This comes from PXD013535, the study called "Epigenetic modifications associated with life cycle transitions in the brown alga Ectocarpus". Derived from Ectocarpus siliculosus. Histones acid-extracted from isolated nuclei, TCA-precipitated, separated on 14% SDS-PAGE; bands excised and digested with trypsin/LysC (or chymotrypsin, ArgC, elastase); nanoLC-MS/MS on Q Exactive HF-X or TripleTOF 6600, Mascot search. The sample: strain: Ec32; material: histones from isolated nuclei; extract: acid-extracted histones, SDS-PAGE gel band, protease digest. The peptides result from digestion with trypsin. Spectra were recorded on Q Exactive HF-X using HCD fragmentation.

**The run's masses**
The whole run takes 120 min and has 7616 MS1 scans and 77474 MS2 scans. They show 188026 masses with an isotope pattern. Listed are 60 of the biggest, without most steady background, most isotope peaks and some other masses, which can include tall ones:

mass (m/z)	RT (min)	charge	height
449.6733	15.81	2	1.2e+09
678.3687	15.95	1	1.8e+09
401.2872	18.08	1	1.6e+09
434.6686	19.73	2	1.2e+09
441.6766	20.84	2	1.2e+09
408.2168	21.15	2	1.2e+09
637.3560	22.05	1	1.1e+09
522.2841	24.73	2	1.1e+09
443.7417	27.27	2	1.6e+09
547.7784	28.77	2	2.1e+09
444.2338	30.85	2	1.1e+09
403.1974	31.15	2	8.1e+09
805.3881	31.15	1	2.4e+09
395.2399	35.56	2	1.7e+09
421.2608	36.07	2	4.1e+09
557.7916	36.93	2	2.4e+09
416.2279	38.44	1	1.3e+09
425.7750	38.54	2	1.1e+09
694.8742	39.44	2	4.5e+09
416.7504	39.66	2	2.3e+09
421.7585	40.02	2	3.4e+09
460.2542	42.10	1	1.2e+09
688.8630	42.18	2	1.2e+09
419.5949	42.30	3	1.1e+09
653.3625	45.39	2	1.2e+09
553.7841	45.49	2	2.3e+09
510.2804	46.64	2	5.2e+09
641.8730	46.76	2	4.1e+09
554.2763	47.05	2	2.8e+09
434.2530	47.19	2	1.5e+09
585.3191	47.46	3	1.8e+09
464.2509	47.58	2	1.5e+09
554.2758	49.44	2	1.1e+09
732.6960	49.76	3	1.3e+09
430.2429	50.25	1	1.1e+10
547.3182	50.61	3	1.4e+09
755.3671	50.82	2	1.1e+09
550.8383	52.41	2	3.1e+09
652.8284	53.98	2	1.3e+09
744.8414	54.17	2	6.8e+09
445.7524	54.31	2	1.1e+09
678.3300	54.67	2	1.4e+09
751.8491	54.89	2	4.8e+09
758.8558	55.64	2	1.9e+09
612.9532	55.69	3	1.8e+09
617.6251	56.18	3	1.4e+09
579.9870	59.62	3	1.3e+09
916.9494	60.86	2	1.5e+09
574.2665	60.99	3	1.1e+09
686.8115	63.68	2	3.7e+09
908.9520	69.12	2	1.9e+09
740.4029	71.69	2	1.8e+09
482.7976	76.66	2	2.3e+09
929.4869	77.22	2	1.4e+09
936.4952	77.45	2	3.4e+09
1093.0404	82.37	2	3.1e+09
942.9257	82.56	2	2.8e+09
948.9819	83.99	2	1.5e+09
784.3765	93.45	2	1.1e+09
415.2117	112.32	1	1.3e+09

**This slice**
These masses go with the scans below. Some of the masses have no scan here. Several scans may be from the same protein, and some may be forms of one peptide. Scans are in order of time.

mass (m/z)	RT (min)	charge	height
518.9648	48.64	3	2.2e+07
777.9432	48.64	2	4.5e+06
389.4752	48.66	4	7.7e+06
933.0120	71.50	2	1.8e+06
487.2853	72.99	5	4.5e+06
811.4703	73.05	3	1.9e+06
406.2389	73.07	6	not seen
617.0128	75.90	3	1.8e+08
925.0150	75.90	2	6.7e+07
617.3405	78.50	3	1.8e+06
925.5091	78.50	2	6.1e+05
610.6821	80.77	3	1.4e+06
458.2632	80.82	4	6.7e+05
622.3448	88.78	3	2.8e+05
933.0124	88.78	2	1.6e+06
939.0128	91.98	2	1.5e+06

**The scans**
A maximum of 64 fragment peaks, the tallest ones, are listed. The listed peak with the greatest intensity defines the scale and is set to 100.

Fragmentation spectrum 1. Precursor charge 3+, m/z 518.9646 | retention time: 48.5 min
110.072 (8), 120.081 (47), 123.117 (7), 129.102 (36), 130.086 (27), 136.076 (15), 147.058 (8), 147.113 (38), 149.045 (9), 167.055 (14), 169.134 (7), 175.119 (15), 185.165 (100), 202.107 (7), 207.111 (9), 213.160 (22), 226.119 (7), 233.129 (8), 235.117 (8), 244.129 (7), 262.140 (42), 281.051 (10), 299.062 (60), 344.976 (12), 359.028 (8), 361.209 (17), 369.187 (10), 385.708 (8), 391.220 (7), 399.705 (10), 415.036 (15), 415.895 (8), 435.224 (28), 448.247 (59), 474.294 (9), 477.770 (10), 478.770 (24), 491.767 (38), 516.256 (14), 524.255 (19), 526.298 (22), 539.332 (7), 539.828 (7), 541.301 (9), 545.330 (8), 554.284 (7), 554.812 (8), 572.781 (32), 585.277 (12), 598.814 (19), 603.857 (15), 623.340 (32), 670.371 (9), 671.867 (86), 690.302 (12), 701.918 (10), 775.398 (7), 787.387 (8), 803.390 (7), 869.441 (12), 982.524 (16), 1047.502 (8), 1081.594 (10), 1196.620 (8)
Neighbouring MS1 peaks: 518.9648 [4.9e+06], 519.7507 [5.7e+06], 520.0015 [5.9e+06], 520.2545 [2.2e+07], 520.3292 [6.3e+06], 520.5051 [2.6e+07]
Candidate: VLPHRYPFALVDK
Certainty: 99%
Peak assignments: 147.113 (y1); 262.140 (y2); 361.209 (y3); 474.294 (y4); 545.330 (y5); 554.812 (y9 2+); 623.340 (y10 2+); 415.895 (y10 3+); 671.867 (y11 2+); 448.247 (y11 3+); 213.160 (b2); 1081.594 (b9); 541.301 (b9 2+); 129.102 (y1-H2O); 130.086 (y1-NH3); 244.129 (y2-H2O); 185.165 (a2); 235.117 (internal PH); 391.220 (internal PHR); 554.284 (internal PHRY); 110.072 (immonium H); 120.081 (immonium F); 136.076 (immonium Y)

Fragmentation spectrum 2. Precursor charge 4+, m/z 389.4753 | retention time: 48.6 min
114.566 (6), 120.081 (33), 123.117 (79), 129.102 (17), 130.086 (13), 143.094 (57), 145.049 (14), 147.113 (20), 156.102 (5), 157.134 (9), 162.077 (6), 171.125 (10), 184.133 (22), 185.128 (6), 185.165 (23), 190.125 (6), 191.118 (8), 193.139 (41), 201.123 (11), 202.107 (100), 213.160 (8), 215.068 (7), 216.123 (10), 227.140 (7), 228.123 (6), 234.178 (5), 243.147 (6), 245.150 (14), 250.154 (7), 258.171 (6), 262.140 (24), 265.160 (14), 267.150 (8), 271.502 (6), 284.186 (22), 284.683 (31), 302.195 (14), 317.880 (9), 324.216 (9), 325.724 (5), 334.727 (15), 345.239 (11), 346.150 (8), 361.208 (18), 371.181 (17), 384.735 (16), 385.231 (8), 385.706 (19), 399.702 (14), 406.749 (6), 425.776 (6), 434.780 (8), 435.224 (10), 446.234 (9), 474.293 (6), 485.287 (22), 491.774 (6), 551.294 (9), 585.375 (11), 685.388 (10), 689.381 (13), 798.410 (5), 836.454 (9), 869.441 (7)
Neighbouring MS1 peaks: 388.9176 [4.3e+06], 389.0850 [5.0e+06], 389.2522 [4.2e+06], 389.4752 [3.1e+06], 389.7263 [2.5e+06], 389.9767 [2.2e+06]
The same neutral mass as scan 1, in a different charge state and at about the same time. Recurring here: that scan's b2, y1, y2, y3 and y4.
Candidate: VLPHRYPFALVDK
Certainty: 99%
Peak assignments: 147.113 (y1); 262.140 (y2); 361.208 (y3); 474.293 (y4); 213.160 (b2); 129.102 (y1-H2O); 130.086 (y1-NH3); 185.165 (a2); 120.081 (immonium F)

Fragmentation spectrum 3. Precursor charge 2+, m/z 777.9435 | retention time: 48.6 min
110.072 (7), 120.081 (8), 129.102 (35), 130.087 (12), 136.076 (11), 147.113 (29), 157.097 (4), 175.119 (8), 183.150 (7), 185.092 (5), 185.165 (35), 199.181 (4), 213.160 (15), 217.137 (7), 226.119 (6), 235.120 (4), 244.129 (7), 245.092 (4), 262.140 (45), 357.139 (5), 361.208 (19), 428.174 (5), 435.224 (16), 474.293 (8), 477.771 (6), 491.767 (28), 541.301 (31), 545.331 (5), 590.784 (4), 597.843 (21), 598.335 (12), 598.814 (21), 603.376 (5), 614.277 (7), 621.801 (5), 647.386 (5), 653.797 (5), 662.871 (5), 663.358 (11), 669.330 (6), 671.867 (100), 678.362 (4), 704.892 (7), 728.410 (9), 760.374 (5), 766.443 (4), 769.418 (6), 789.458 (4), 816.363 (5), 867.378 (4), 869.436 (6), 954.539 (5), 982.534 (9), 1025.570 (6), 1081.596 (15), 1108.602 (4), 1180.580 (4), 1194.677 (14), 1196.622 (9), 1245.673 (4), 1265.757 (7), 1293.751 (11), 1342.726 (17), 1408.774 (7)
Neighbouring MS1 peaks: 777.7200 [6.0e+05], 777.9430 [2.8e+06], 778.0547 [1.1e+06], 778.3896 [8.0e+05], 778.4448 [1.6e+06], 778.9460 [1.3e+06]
The same neutral mass as scan 2, at another charge and at about the same time. Recurring here: that scan's b2, y1, y2, y3 and y4.
Candidate: VLPHRYPFALVDK
Certainty: 99%
Peak assignments: 147.113 (y1); 262.140 (y2); 361.208 (y3); 474.293 (y4); 545.331 (y5); 789.458 (y7); 1245.673 (y10); 1342.726 (y11); 671.867 (y11 2+); 728.410 (y12 2+); 213.160 (b2); 603.376 (b5); 766.443 (b6); 1081.596 (b9); 541.301 (b9 2+); 1194.677 (b10); 597.843 (b10 2+); 1293.751 (b11); 1408.774 (b12); 704.892 (b12 2+); 129.102 (y1-H2O); 130.087 (y1-NH3); 244.129 (y2-H2O); 663.358 (y11-NH3 2+); 185.165 (a2); 1265.757 (a11); 235.120 (internal PH); 110.072 (immonium H); 120.081 (immonium F); 136.076 (immonium Y)

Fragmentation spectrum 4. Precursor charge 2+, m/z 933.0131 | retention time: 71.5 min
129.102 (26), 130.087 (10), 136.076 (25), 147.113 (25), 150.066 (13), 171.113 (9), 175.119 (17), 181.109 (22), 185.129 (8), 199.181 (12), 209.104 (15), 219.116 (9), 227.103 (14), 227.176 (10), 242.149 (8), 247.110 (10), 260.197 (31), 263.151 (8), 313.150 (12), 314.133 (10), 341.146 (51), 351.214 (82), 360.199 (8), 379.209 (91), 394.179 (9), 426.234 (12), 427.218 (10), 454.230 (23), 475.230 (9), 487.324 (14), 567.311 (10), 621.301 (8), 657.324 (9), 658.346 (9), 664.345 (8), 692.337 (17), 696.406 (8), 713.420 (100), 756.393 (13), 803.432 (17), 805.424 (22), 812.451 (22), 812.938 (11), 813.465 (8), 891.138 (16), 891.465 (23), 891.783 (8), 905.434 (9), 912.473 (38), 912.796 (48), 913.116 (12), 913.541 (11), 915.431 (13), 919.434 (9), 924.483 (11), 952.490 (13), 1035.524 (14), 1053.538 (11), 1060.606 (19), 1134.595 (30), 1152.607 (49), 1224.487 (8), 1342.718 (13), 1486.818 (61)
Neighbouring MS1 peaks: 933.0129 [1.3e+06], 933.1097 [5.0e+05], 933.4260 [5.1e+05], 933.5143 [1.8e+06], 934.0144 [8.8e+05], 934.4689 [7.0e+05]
Candidate: GIAHP(ox)EAIFTVPENILK
Certainty: 75%
Peak assignments: 147.113 (y1); 260.197 (y2); 487.324 (y4); 713.420 (y6); 913.541 (y8); 1060.606 (y9); 1486.818 (y13); 171.113 (b2); 242.149 (b3); 379.209 (b4); 621.301 (b6); 692.337 (b7); 805.424 (b8); 952.490 (b9); 1053.538 (b10); 1152.607 (b11); 129.102 (y1-H2O); 130.087 (y1-NH3); 1035.524 (b10-H2O); 1134.595 (b11-H2O); 351.214 (a4); 664.345 (a7); 181.109 (internal AH-CO); 185.129 (internal IA); 199.181 (internal IL-CO); 209.104 (internal AH); 227.103 (internal PE); 227.176 (internal IL); 314.133 (internal P(ox)EA); 341.146 (internal PEN); 427.218 (internal P(ox)EAI); 454.230 (internal PENI); 567.311 (internal PENIL)

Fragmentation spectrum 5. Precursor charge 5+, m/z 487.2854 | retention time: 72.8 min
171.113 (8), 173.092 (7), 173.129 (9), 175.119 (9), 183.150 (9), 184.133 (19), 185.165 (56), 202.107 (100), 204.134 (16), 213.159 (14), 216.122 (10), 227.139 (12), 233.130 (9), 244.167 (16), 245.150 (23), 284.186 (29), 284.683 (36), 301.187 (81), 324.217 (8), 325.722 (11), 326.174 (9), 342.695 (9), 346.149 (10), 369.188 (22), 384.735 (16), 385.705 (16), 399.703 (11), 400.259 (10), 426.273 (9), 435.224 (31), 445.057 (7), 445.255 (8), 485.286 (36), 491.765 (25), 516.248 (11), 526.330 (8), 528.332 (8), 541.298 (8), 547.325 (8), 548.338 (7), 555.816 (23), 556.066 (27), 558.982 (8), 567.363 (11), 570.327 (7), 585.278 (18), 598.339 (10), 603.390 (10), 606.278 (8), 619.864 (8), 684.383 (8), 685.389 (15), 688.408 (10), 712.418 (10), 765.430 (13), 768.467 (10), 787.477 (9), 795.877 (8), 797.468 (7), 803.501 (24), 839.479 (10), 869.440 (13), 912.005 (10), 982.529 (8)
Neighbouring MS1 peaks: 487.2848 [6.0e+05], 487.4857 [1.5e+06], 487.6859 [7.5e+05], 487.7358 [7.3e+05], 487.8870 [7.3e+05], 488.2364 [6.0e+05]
Candidate: VLPHRYPFALVDKVLHFVPGK
Certainty: 99%
Peak assignments: 204.134 (y2); 301.187 (y3); 400.259 (y4); 547.325 (y5); 684.383 (y6); 342.695 (y6 2+); 797.468 (y7); 570.327 (y10 2+); 619.864 (y11 2+); 213.159 (b2); 541.298 (b9 2+); 185.165 (a2)

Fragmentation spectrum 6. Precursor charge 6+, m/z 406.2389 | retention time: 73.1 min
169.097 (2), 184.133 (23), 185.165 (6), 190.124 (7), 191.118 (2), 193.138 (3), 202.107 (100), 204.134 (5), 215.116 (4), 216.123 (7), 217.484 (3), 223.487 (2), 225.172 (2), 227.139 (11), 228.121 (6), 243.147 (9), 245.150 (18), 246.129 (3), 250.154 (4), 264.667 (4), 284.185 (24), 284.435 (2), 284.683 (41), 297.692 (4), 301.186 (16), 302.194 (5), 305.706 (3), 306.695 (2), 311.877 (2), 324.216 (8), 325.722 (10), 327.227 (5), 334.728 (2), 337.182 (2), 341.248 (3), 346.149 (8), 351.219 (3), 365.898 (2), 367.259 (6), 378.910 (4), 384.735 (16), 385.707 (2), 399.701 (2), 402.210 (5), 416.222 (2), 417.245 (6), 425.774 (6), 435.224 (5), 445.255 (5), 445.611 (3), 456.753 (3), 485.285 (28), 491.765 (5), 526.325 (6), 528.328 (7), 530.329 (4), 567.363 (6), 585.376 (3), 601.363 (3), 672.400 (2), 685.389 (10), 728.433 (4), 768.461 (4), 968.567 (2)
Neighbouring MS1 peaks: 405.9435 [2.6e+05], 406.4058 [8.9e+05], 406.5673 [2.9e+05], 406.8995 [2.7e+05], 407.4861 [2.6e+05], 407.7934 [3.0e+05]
Candidate: VLPHRYPFALVDKVLHFVPGK
Certainty: 60%
Peak assignments: 204.134 (y2); 301.186 (y3); 302.194 (b5 2+); 185.165 (a2)
Looks chimeric with: AFATGVAALLER, 3+, precursor 406.90. Ions: 417.245 (y3); 530.329 (y4); 601.363 (y5); 672.400 (y6)

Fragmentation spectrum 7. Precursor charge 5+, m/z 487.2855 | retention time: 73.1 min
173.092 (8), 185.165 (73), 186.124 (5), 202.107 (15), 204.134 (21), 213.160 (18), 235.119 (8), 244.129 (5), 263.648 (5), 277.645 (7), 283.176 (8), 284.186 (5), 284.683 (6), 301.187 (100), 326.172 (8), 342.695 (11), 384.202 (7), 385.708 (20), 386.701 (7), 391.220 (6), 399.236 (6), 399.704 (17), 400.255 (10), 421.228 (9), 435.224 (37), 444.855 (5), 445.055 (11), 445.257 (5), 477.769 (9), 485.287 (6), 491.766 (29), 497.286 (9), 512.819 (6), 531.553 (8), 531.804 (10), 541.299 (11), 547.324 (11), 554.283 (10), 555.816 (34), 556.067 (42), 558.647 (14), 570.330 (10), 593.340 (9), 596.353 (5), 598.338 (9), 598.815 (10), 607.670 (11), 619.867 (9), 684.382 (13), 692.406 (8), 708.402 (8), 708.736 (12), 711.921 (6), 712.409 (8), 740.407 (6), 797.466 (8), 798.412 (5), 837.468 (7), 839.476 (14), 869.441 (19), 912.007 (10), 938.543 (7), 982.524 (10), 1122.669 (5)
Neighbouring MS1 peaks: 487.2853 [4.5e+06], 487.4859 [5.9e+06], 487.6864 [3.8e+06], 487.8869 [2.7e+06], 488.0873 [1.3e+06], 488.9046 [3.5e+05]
Same precursor as scan 5 and at about the same time. The peaks in common include scan 5's y3, y4, y5, y6, y6 2+, y7, y10 2+ and y11 2+.
Candidate: VLPHRYPFALVDKVLHFVPGK
Certainty: 99%
Peak assignments: 204.134 (y2); 301.187 (y3); 400.255 (y4); 547.324 (y5); 684.382 (y6); 342.695 (y6 2+); 797.466 (y7); 399.236 (y7 2+); 512.819 (y9 2+); 570.330 (y10 2+); 619.867 (y11 2+); 711.921 (y13 2+); 708.402 (y18 3+); 444.855 (y19 5+); 213.160 (b2); 541.299 (b9 2+); 186.124 (y2-H2O); 283.176 (y3-H2O); 185.165 (a2); 384.202 (internal HFV); 391.220 (internal PHR); 497.286 (internal VLHF); 554.283 (internal PHRY); 445.055 (y19 5+ isotope); 445.257 (y19 5+ 2nd isotope); 708.736 (y18 3+ isotope)

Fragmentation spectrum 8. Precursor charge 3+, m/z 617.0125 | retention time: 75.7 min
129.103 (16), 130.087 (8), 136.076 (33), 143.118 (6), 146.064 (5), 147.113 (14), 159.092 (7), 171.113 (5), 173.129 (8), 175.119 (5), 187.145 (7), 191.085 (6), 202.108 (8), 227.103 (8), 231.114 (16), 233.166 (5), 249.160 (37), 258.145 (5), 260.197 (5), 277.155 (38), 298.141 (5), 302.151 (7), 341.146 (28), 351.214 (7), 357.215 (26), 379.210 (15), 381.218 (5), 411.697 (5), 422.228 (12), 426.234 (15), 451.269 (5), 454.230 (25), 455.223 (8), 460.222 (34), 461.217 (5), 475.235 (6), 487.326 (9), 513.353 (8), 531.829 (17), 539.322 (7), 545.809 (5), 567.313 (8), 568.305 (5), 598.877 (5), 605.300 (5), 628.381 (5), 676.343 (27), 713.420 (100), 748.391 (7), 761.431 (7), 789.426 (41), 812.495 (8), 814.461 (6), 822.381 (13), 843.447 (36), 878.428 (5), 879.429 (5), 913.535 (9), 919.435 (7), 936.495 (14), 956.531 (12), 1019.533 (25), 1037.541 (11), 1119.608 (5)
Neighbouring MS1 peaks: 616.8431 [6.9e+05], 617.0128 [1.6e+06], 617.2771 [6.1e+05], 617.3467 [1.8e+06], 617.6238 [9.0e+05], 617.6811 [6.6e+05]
Candidate: GIAHPEAIFTVPENILK
Certainty: 99%
Peak assignments: 147.113 (y1); 260.197 (y2); 187.145 (y3 2+); 487.326 (y4); 713.420 (y6); 357.215 (y6 2+); 812.495 (y7); 913.535 (y8); 171.113 (b2); 379.210 (b4); 605.300 (b6); 676.343 (b7); 789.426 (b8); 936.495 (b9); 1037.541 (b10); 129.103 (y1-H2O); 130.087 (y1-NH3); 1019.533 (b10-H2O); 843.447 (b16-NH3 2+); 143.118 (a2); 351.214 (a4); 761.431 (a8); 227.103 (internal PE); 298.141 (internal PEA); 341.146 (internal PEN); 454.230 (internal PENI); 567.313 (internal PENIL)

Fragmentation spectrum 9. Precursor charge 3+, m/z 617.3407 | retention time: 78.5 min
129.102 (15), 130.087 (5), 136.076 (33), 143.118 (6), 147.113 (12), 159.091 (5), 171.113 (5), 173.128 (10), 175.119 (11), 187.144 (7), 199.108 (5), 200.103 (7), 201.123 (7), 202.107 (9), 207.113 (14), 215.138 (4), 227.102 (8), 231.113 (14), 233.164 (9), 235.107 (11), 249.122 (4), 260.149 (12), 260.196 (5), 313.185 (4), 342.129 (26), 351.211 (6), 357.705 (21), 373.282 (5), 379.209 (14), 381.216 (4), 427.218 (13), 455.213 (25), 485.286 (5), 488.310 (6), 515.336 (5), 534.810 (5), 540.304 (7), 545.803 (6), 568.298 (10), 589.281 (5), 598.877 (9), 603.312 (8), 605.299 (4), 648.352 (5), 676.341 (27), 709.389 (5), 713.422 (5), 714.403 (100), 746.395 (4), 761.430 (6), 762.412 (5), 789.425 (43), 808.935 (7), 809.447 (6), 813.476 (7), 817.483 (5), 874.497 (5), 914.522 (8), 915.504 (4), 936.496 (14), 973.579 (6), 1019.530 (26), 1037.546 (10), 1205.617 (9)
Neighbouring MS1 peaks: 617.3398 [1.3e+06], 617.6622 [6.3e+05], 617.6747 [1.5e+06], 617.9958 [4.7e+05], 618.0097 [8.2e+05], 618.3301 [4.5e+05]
Compared with scan 8, this peptide measures about 0.98 Da heavier. The peaks in common include scan 8's b6, b7, b8, b9, b10, y1, y2 and y3 2+. Shifted by that mass, divided by the ion's charge: scan 8's y4 to 488.310, y6 to 714.403, y6 2+ to 357.705, y7 to 813.476, y8 to 914.522.
Candidate: GIAHPEAIFTVPEN(deam)ILK
Certainty: 99%
Peak assignments: 147.113 (y1); 260.196 (y2); 373.282 (y3); 187.144 (y3 2+); 488.310 (y4); 714.403 (y6); 357.705 (y6 2+); 813.476 (y7); 914.522 (y8); 171.113 (b2); 379.209 (b4); 605.299 (b6); 676.341 (b7); 789.425 (b8); 936.496 (b9); 1037.546 (b10); 129.102 (y1-H2O); 130.087 (y1-NH3); 1019.530 (b10-H2O); 143.118 (a2); 761.430 (a8); 173.128 (internal TV-CO); 199.108 (internal PE-CO); 201.123 (internal TV); 227.102 (internal PE); 231.113 (internal FT-H2O); 249.122 (internal FT); 342.129 (internal PEN(deam)); 427.218 (internal TVPE); 455.213 (internal PEN(deam)I); 568.298 (internal PEN(deam)IL)

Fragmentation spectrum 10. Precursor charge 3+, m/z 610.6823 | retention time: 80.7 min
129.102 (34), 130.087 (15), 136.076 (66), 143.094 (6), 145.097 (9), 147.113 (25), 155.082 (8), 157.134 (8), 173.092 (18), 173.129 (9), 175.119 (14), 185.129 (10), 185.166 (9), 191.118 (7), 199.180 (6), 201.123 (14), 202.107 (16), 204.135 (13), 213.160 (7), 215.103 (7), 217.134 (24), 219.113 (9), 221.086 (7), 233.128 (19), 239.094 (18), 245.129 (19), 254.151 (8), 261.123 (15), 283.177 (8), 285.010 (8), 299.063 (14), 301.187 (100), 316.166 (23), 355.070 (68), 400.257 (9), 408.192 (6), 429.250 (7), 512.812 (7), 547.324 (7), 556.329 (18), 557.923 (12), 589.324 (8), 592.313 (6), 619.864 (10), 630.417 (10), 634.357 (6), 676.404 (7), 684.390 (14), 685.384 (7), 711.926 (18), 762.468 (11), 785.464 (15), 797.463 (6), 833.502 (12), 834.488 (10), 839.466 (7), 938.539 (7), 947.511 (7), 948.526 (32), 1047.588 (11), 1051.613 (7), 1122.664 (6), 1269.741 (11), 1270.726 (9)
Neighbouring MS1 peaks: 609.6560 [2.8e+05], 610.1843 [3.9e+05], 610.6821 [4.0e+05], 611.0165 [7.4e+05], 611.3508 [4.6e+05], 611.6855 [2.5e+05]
Relative to scan 5, this peptide measures about 602.37 Da lighter. The peaks in common include scan 5's y2, y3, y4, y5, y6, y7 and y11 2+.
Candidate: YPFALVDKVLHFVPGK
Certainty: 99%
Peak assignments: 147.113 (y1); 204.135 (y2); 301.187 (y3); 400.257 (y4); 547.324 (y5); 684.390 (y6); 797.463 (y7); 512.812 (y9 2+); 619.864 (y11 2+); 676.404 (y12 2+); 711.926 (y13 2+); 785.464 (y14 2+); 556.329 (y15 3+); 261.123 (b2); 408.192 (b3); 592.313 (b5); 129.102 (y1-H2O); 130.087 (y1-NH3); 283.177 (y3-H2O); 233.128 (a2); 254.151 (internal VPG); 316.166 (internal PFA); 429.250 (internal PFAL); 136.076 (immonium Y)

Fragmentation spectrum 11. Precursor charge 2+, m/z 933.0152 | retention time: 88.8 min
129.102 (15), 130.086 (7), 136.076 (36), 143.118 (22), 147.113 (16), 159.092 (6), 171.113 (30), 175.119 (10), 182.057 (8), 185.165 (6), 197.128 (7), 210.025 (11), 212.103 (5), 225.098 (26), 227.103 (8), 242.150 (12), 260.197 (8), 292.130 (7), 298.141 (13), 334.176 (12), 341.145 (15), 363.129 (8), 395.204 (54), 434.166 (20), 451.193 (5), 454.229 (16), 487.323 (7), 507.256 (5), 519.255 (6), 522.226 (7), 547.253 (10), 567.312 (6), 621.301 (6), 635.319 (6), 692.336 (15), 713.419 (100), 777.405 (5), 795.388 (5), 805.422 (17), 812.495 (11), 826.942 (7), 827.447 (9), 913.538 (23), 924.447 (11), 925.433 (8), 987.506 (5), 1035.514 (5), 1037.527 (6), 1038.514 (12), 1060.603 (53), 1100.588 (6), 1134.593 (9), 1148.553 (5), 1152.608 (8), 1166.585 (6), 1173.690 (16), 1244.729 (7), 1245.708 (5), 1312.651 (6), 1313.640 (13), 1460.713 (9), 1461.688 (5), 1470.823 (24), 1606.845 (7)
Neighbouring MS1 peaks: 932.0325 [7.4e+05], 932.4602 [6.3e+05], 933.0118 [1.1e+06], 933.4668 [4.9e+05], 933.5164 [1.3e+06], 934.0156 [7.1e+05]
Against scan 8, the neutral mass is about 16.00 Da heavier. Recurring here: scan 8's b2, y1, y2, y4, y6, y7 and y8. Shifted by that mass: that scan's b4 to 395.204, b6 to 621.301, b7 to 692.336, b8 to 805.422.
Candidate: GIAH(ox)PEAIFTVPENILK
Certainty: 90%
Peak assignments: 147.113 (y1); 260.197 (y2); 487.323 (y4); 713.419 (y6); 812.495 (y7); 913.538 (y8); 1060.603 (y9); 1173.690 (y10); 1244.729 (y11); 1470.823 (y13); 171.113 (b2); 242.150 (b3); 395.204 (b4); 621.301 (b6); 692.336 (b7); 805.422 (b8); 1152.608 (b11); 129.102 (y1-H2O); 130.086 (y1-NH3); 1606.845 (y14-NH3); 1134.593 (b11-H2O); 143.118 (a2); 197.128 (internal VP); 225.098 (internal AH(ox)); 227.103 (internal PE); 298.141 (internal PEA); 341.145 (internal PEN); 451.193 (internal AH(ox)PE); 454.229 (internal PENI); 567.312 (internal PENIL)

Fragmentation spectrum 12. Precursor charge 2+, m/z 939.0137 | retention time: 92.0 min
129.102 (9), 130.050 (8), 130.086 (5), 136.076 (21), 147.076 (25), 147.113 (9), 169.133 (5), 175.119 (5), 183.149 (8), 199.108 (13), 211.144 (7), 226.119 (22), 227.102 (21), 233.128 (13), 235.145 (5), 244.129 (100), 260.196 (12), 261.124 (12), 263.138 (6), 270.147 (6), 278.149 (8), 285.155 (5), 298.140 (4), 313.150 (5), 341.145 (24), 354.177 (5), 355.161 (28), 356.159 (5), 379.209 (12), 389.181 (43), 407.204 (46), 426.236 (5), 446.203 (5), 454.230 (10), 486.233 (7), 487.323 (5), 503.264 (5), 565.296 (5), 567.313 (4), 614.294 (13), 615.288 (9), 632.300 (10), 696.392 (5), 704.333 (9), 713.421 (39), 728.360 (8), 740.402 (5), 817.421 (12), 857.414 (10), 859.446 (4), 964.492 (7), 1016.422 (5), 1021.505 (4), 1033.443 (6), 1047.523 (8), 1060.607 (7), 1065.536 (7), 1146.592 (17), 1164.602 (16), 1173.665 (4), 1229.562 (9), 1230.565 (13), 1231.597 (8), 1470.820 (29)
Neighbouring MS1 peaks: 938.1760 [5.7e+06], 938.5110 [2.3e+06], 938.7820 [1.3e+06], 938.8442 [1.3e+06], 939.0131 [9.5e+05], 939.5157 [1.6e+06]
Compared with scan 8, the neutral mass is about 28.00 Da heavier. Shared peaks include scan 8's y1, y2, y4 and y6. Shifted by that mass: that scan's b2 to 199.108, b4 to 407.204, b7 to 704.333, b8 to 817.421, b9 to 964.492.
Candidate: (fo)-GIAHPEAIFTVPENILK
Certainty: 70%
Peak assignments: 147.113 (y1); 260.196 (y2); 487.323 (y4); 713.421 (y6); 1060.607 (y9); 1470.820 (y13); 199.108 (b2); 270.147 (b3); 407.204 (b4); 704.333 (b7); 817.421 (b8); 964.492 (b9); 1065.536 (b10); 1164.602 (b11); 129.102 (y1-H2O); 130.086 (y1-NH3); 696.392 (y6-NH3); 615.288 (b6-H2O); 1047.523 (b10-H2O); 1146.592 (b11-H2O); 379.209 (a4); 298.140 (internal PEA); 341.145 (internal PEN); 454.230 (internal PENI); 567.313 (internal PENIL)

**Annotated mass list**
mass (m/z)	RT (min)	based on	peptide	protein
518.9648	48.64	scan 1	VLPHRYPFALVDK	Beta-hydroxyacyl-ACP dehydratase (D7FWP0)
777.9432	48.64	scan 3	VLPHRYPFALVDK	Beta-hydroxyacyl-ACP dehydratase (D7FWP0)
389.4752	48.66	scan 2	VLPHRYPFALVDK	Beta-hydroxyacyl-ACP dehydratase (D7FWP0)
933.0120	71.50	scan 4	GIAHP(ox)EAIFTVPENILK (uncertain)	Beta-hydroxyacyl-ACP dehydratase (D7FWP0), if the peptide is right
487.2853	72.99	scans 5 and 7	VLPHRYPFALVDKVLHFVPGK	Beta-hydroxyacyl-ACP dehydratase (D7FWP0)
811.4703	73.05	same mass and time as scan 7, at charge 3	VLPHRYPFALVDKVLHFVPGK	Beta-hydroxyacyl-ACP dehydratase (D7FWP0)
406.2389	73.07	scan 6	VLPHRYPFALVDKVLHFVPGK (uncertain)	Beta-hydroxyacyl-ACP dehydratase (D7FWP0), if the peptide is right
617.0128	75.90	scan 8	GIAHPEAIFTVPENILK	Beta-hydroxyacyl-ACP dehydratase (D7FWP0)
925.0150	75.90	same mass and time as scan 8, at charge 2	GIAHPEAIFTVPENILK	Beta-hydroxyacyl-ACP dehydratase (D7FWP0)
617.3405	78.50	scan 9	GIAHPEAIFTVPEN(deam)ILK	Beta-hydroxyacyl-ACP dehydratase (D7FWP0)
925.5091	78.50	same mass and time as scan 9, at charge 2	GIAHPEAIFTVPEN(deam)ILK	Beta-hydroxyacyl-ACP dehydratase (D7FWP0)
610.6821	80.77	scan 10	YPFALVDKVLHFVPGK	Beta-hydroxyacyl-ACP dehydratase (D7FWP0)
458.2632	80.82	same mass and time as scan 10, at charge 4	YPFALVDKVLHFVPGK	Beta-hydroxyacyl-ACP dehydratase (D7FWP0)
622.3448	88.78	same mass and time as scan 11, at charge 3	GIAH(ox)PEAIFTVPENILK	Beta-hydroxyacyl-ACP dehydratase (D7FWP0)
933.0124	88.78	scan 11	GIAH(ox)PEAIFTVPENILK	Beta-hydroxyacyl-ACP dehydratase (D7FWP0)
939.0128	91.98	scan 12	(fo)-GIAHPEAIFTVPENILK (uncertain)	Beta-hydroxyacyl-ACP dehydratase (D7FWP0), if the peptide is right

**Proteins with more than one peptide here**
- Scans 1, 2, 3, 5, 7, 8, 9, 10 and 11: 4 peptides of Beta-hydroxyacyl-ACP dehydratase (Esi_0309_0028, D7FWP0). These scans cover residues 78-115 of its 231 residues. Scans 4, 6 and 12 may belong here too.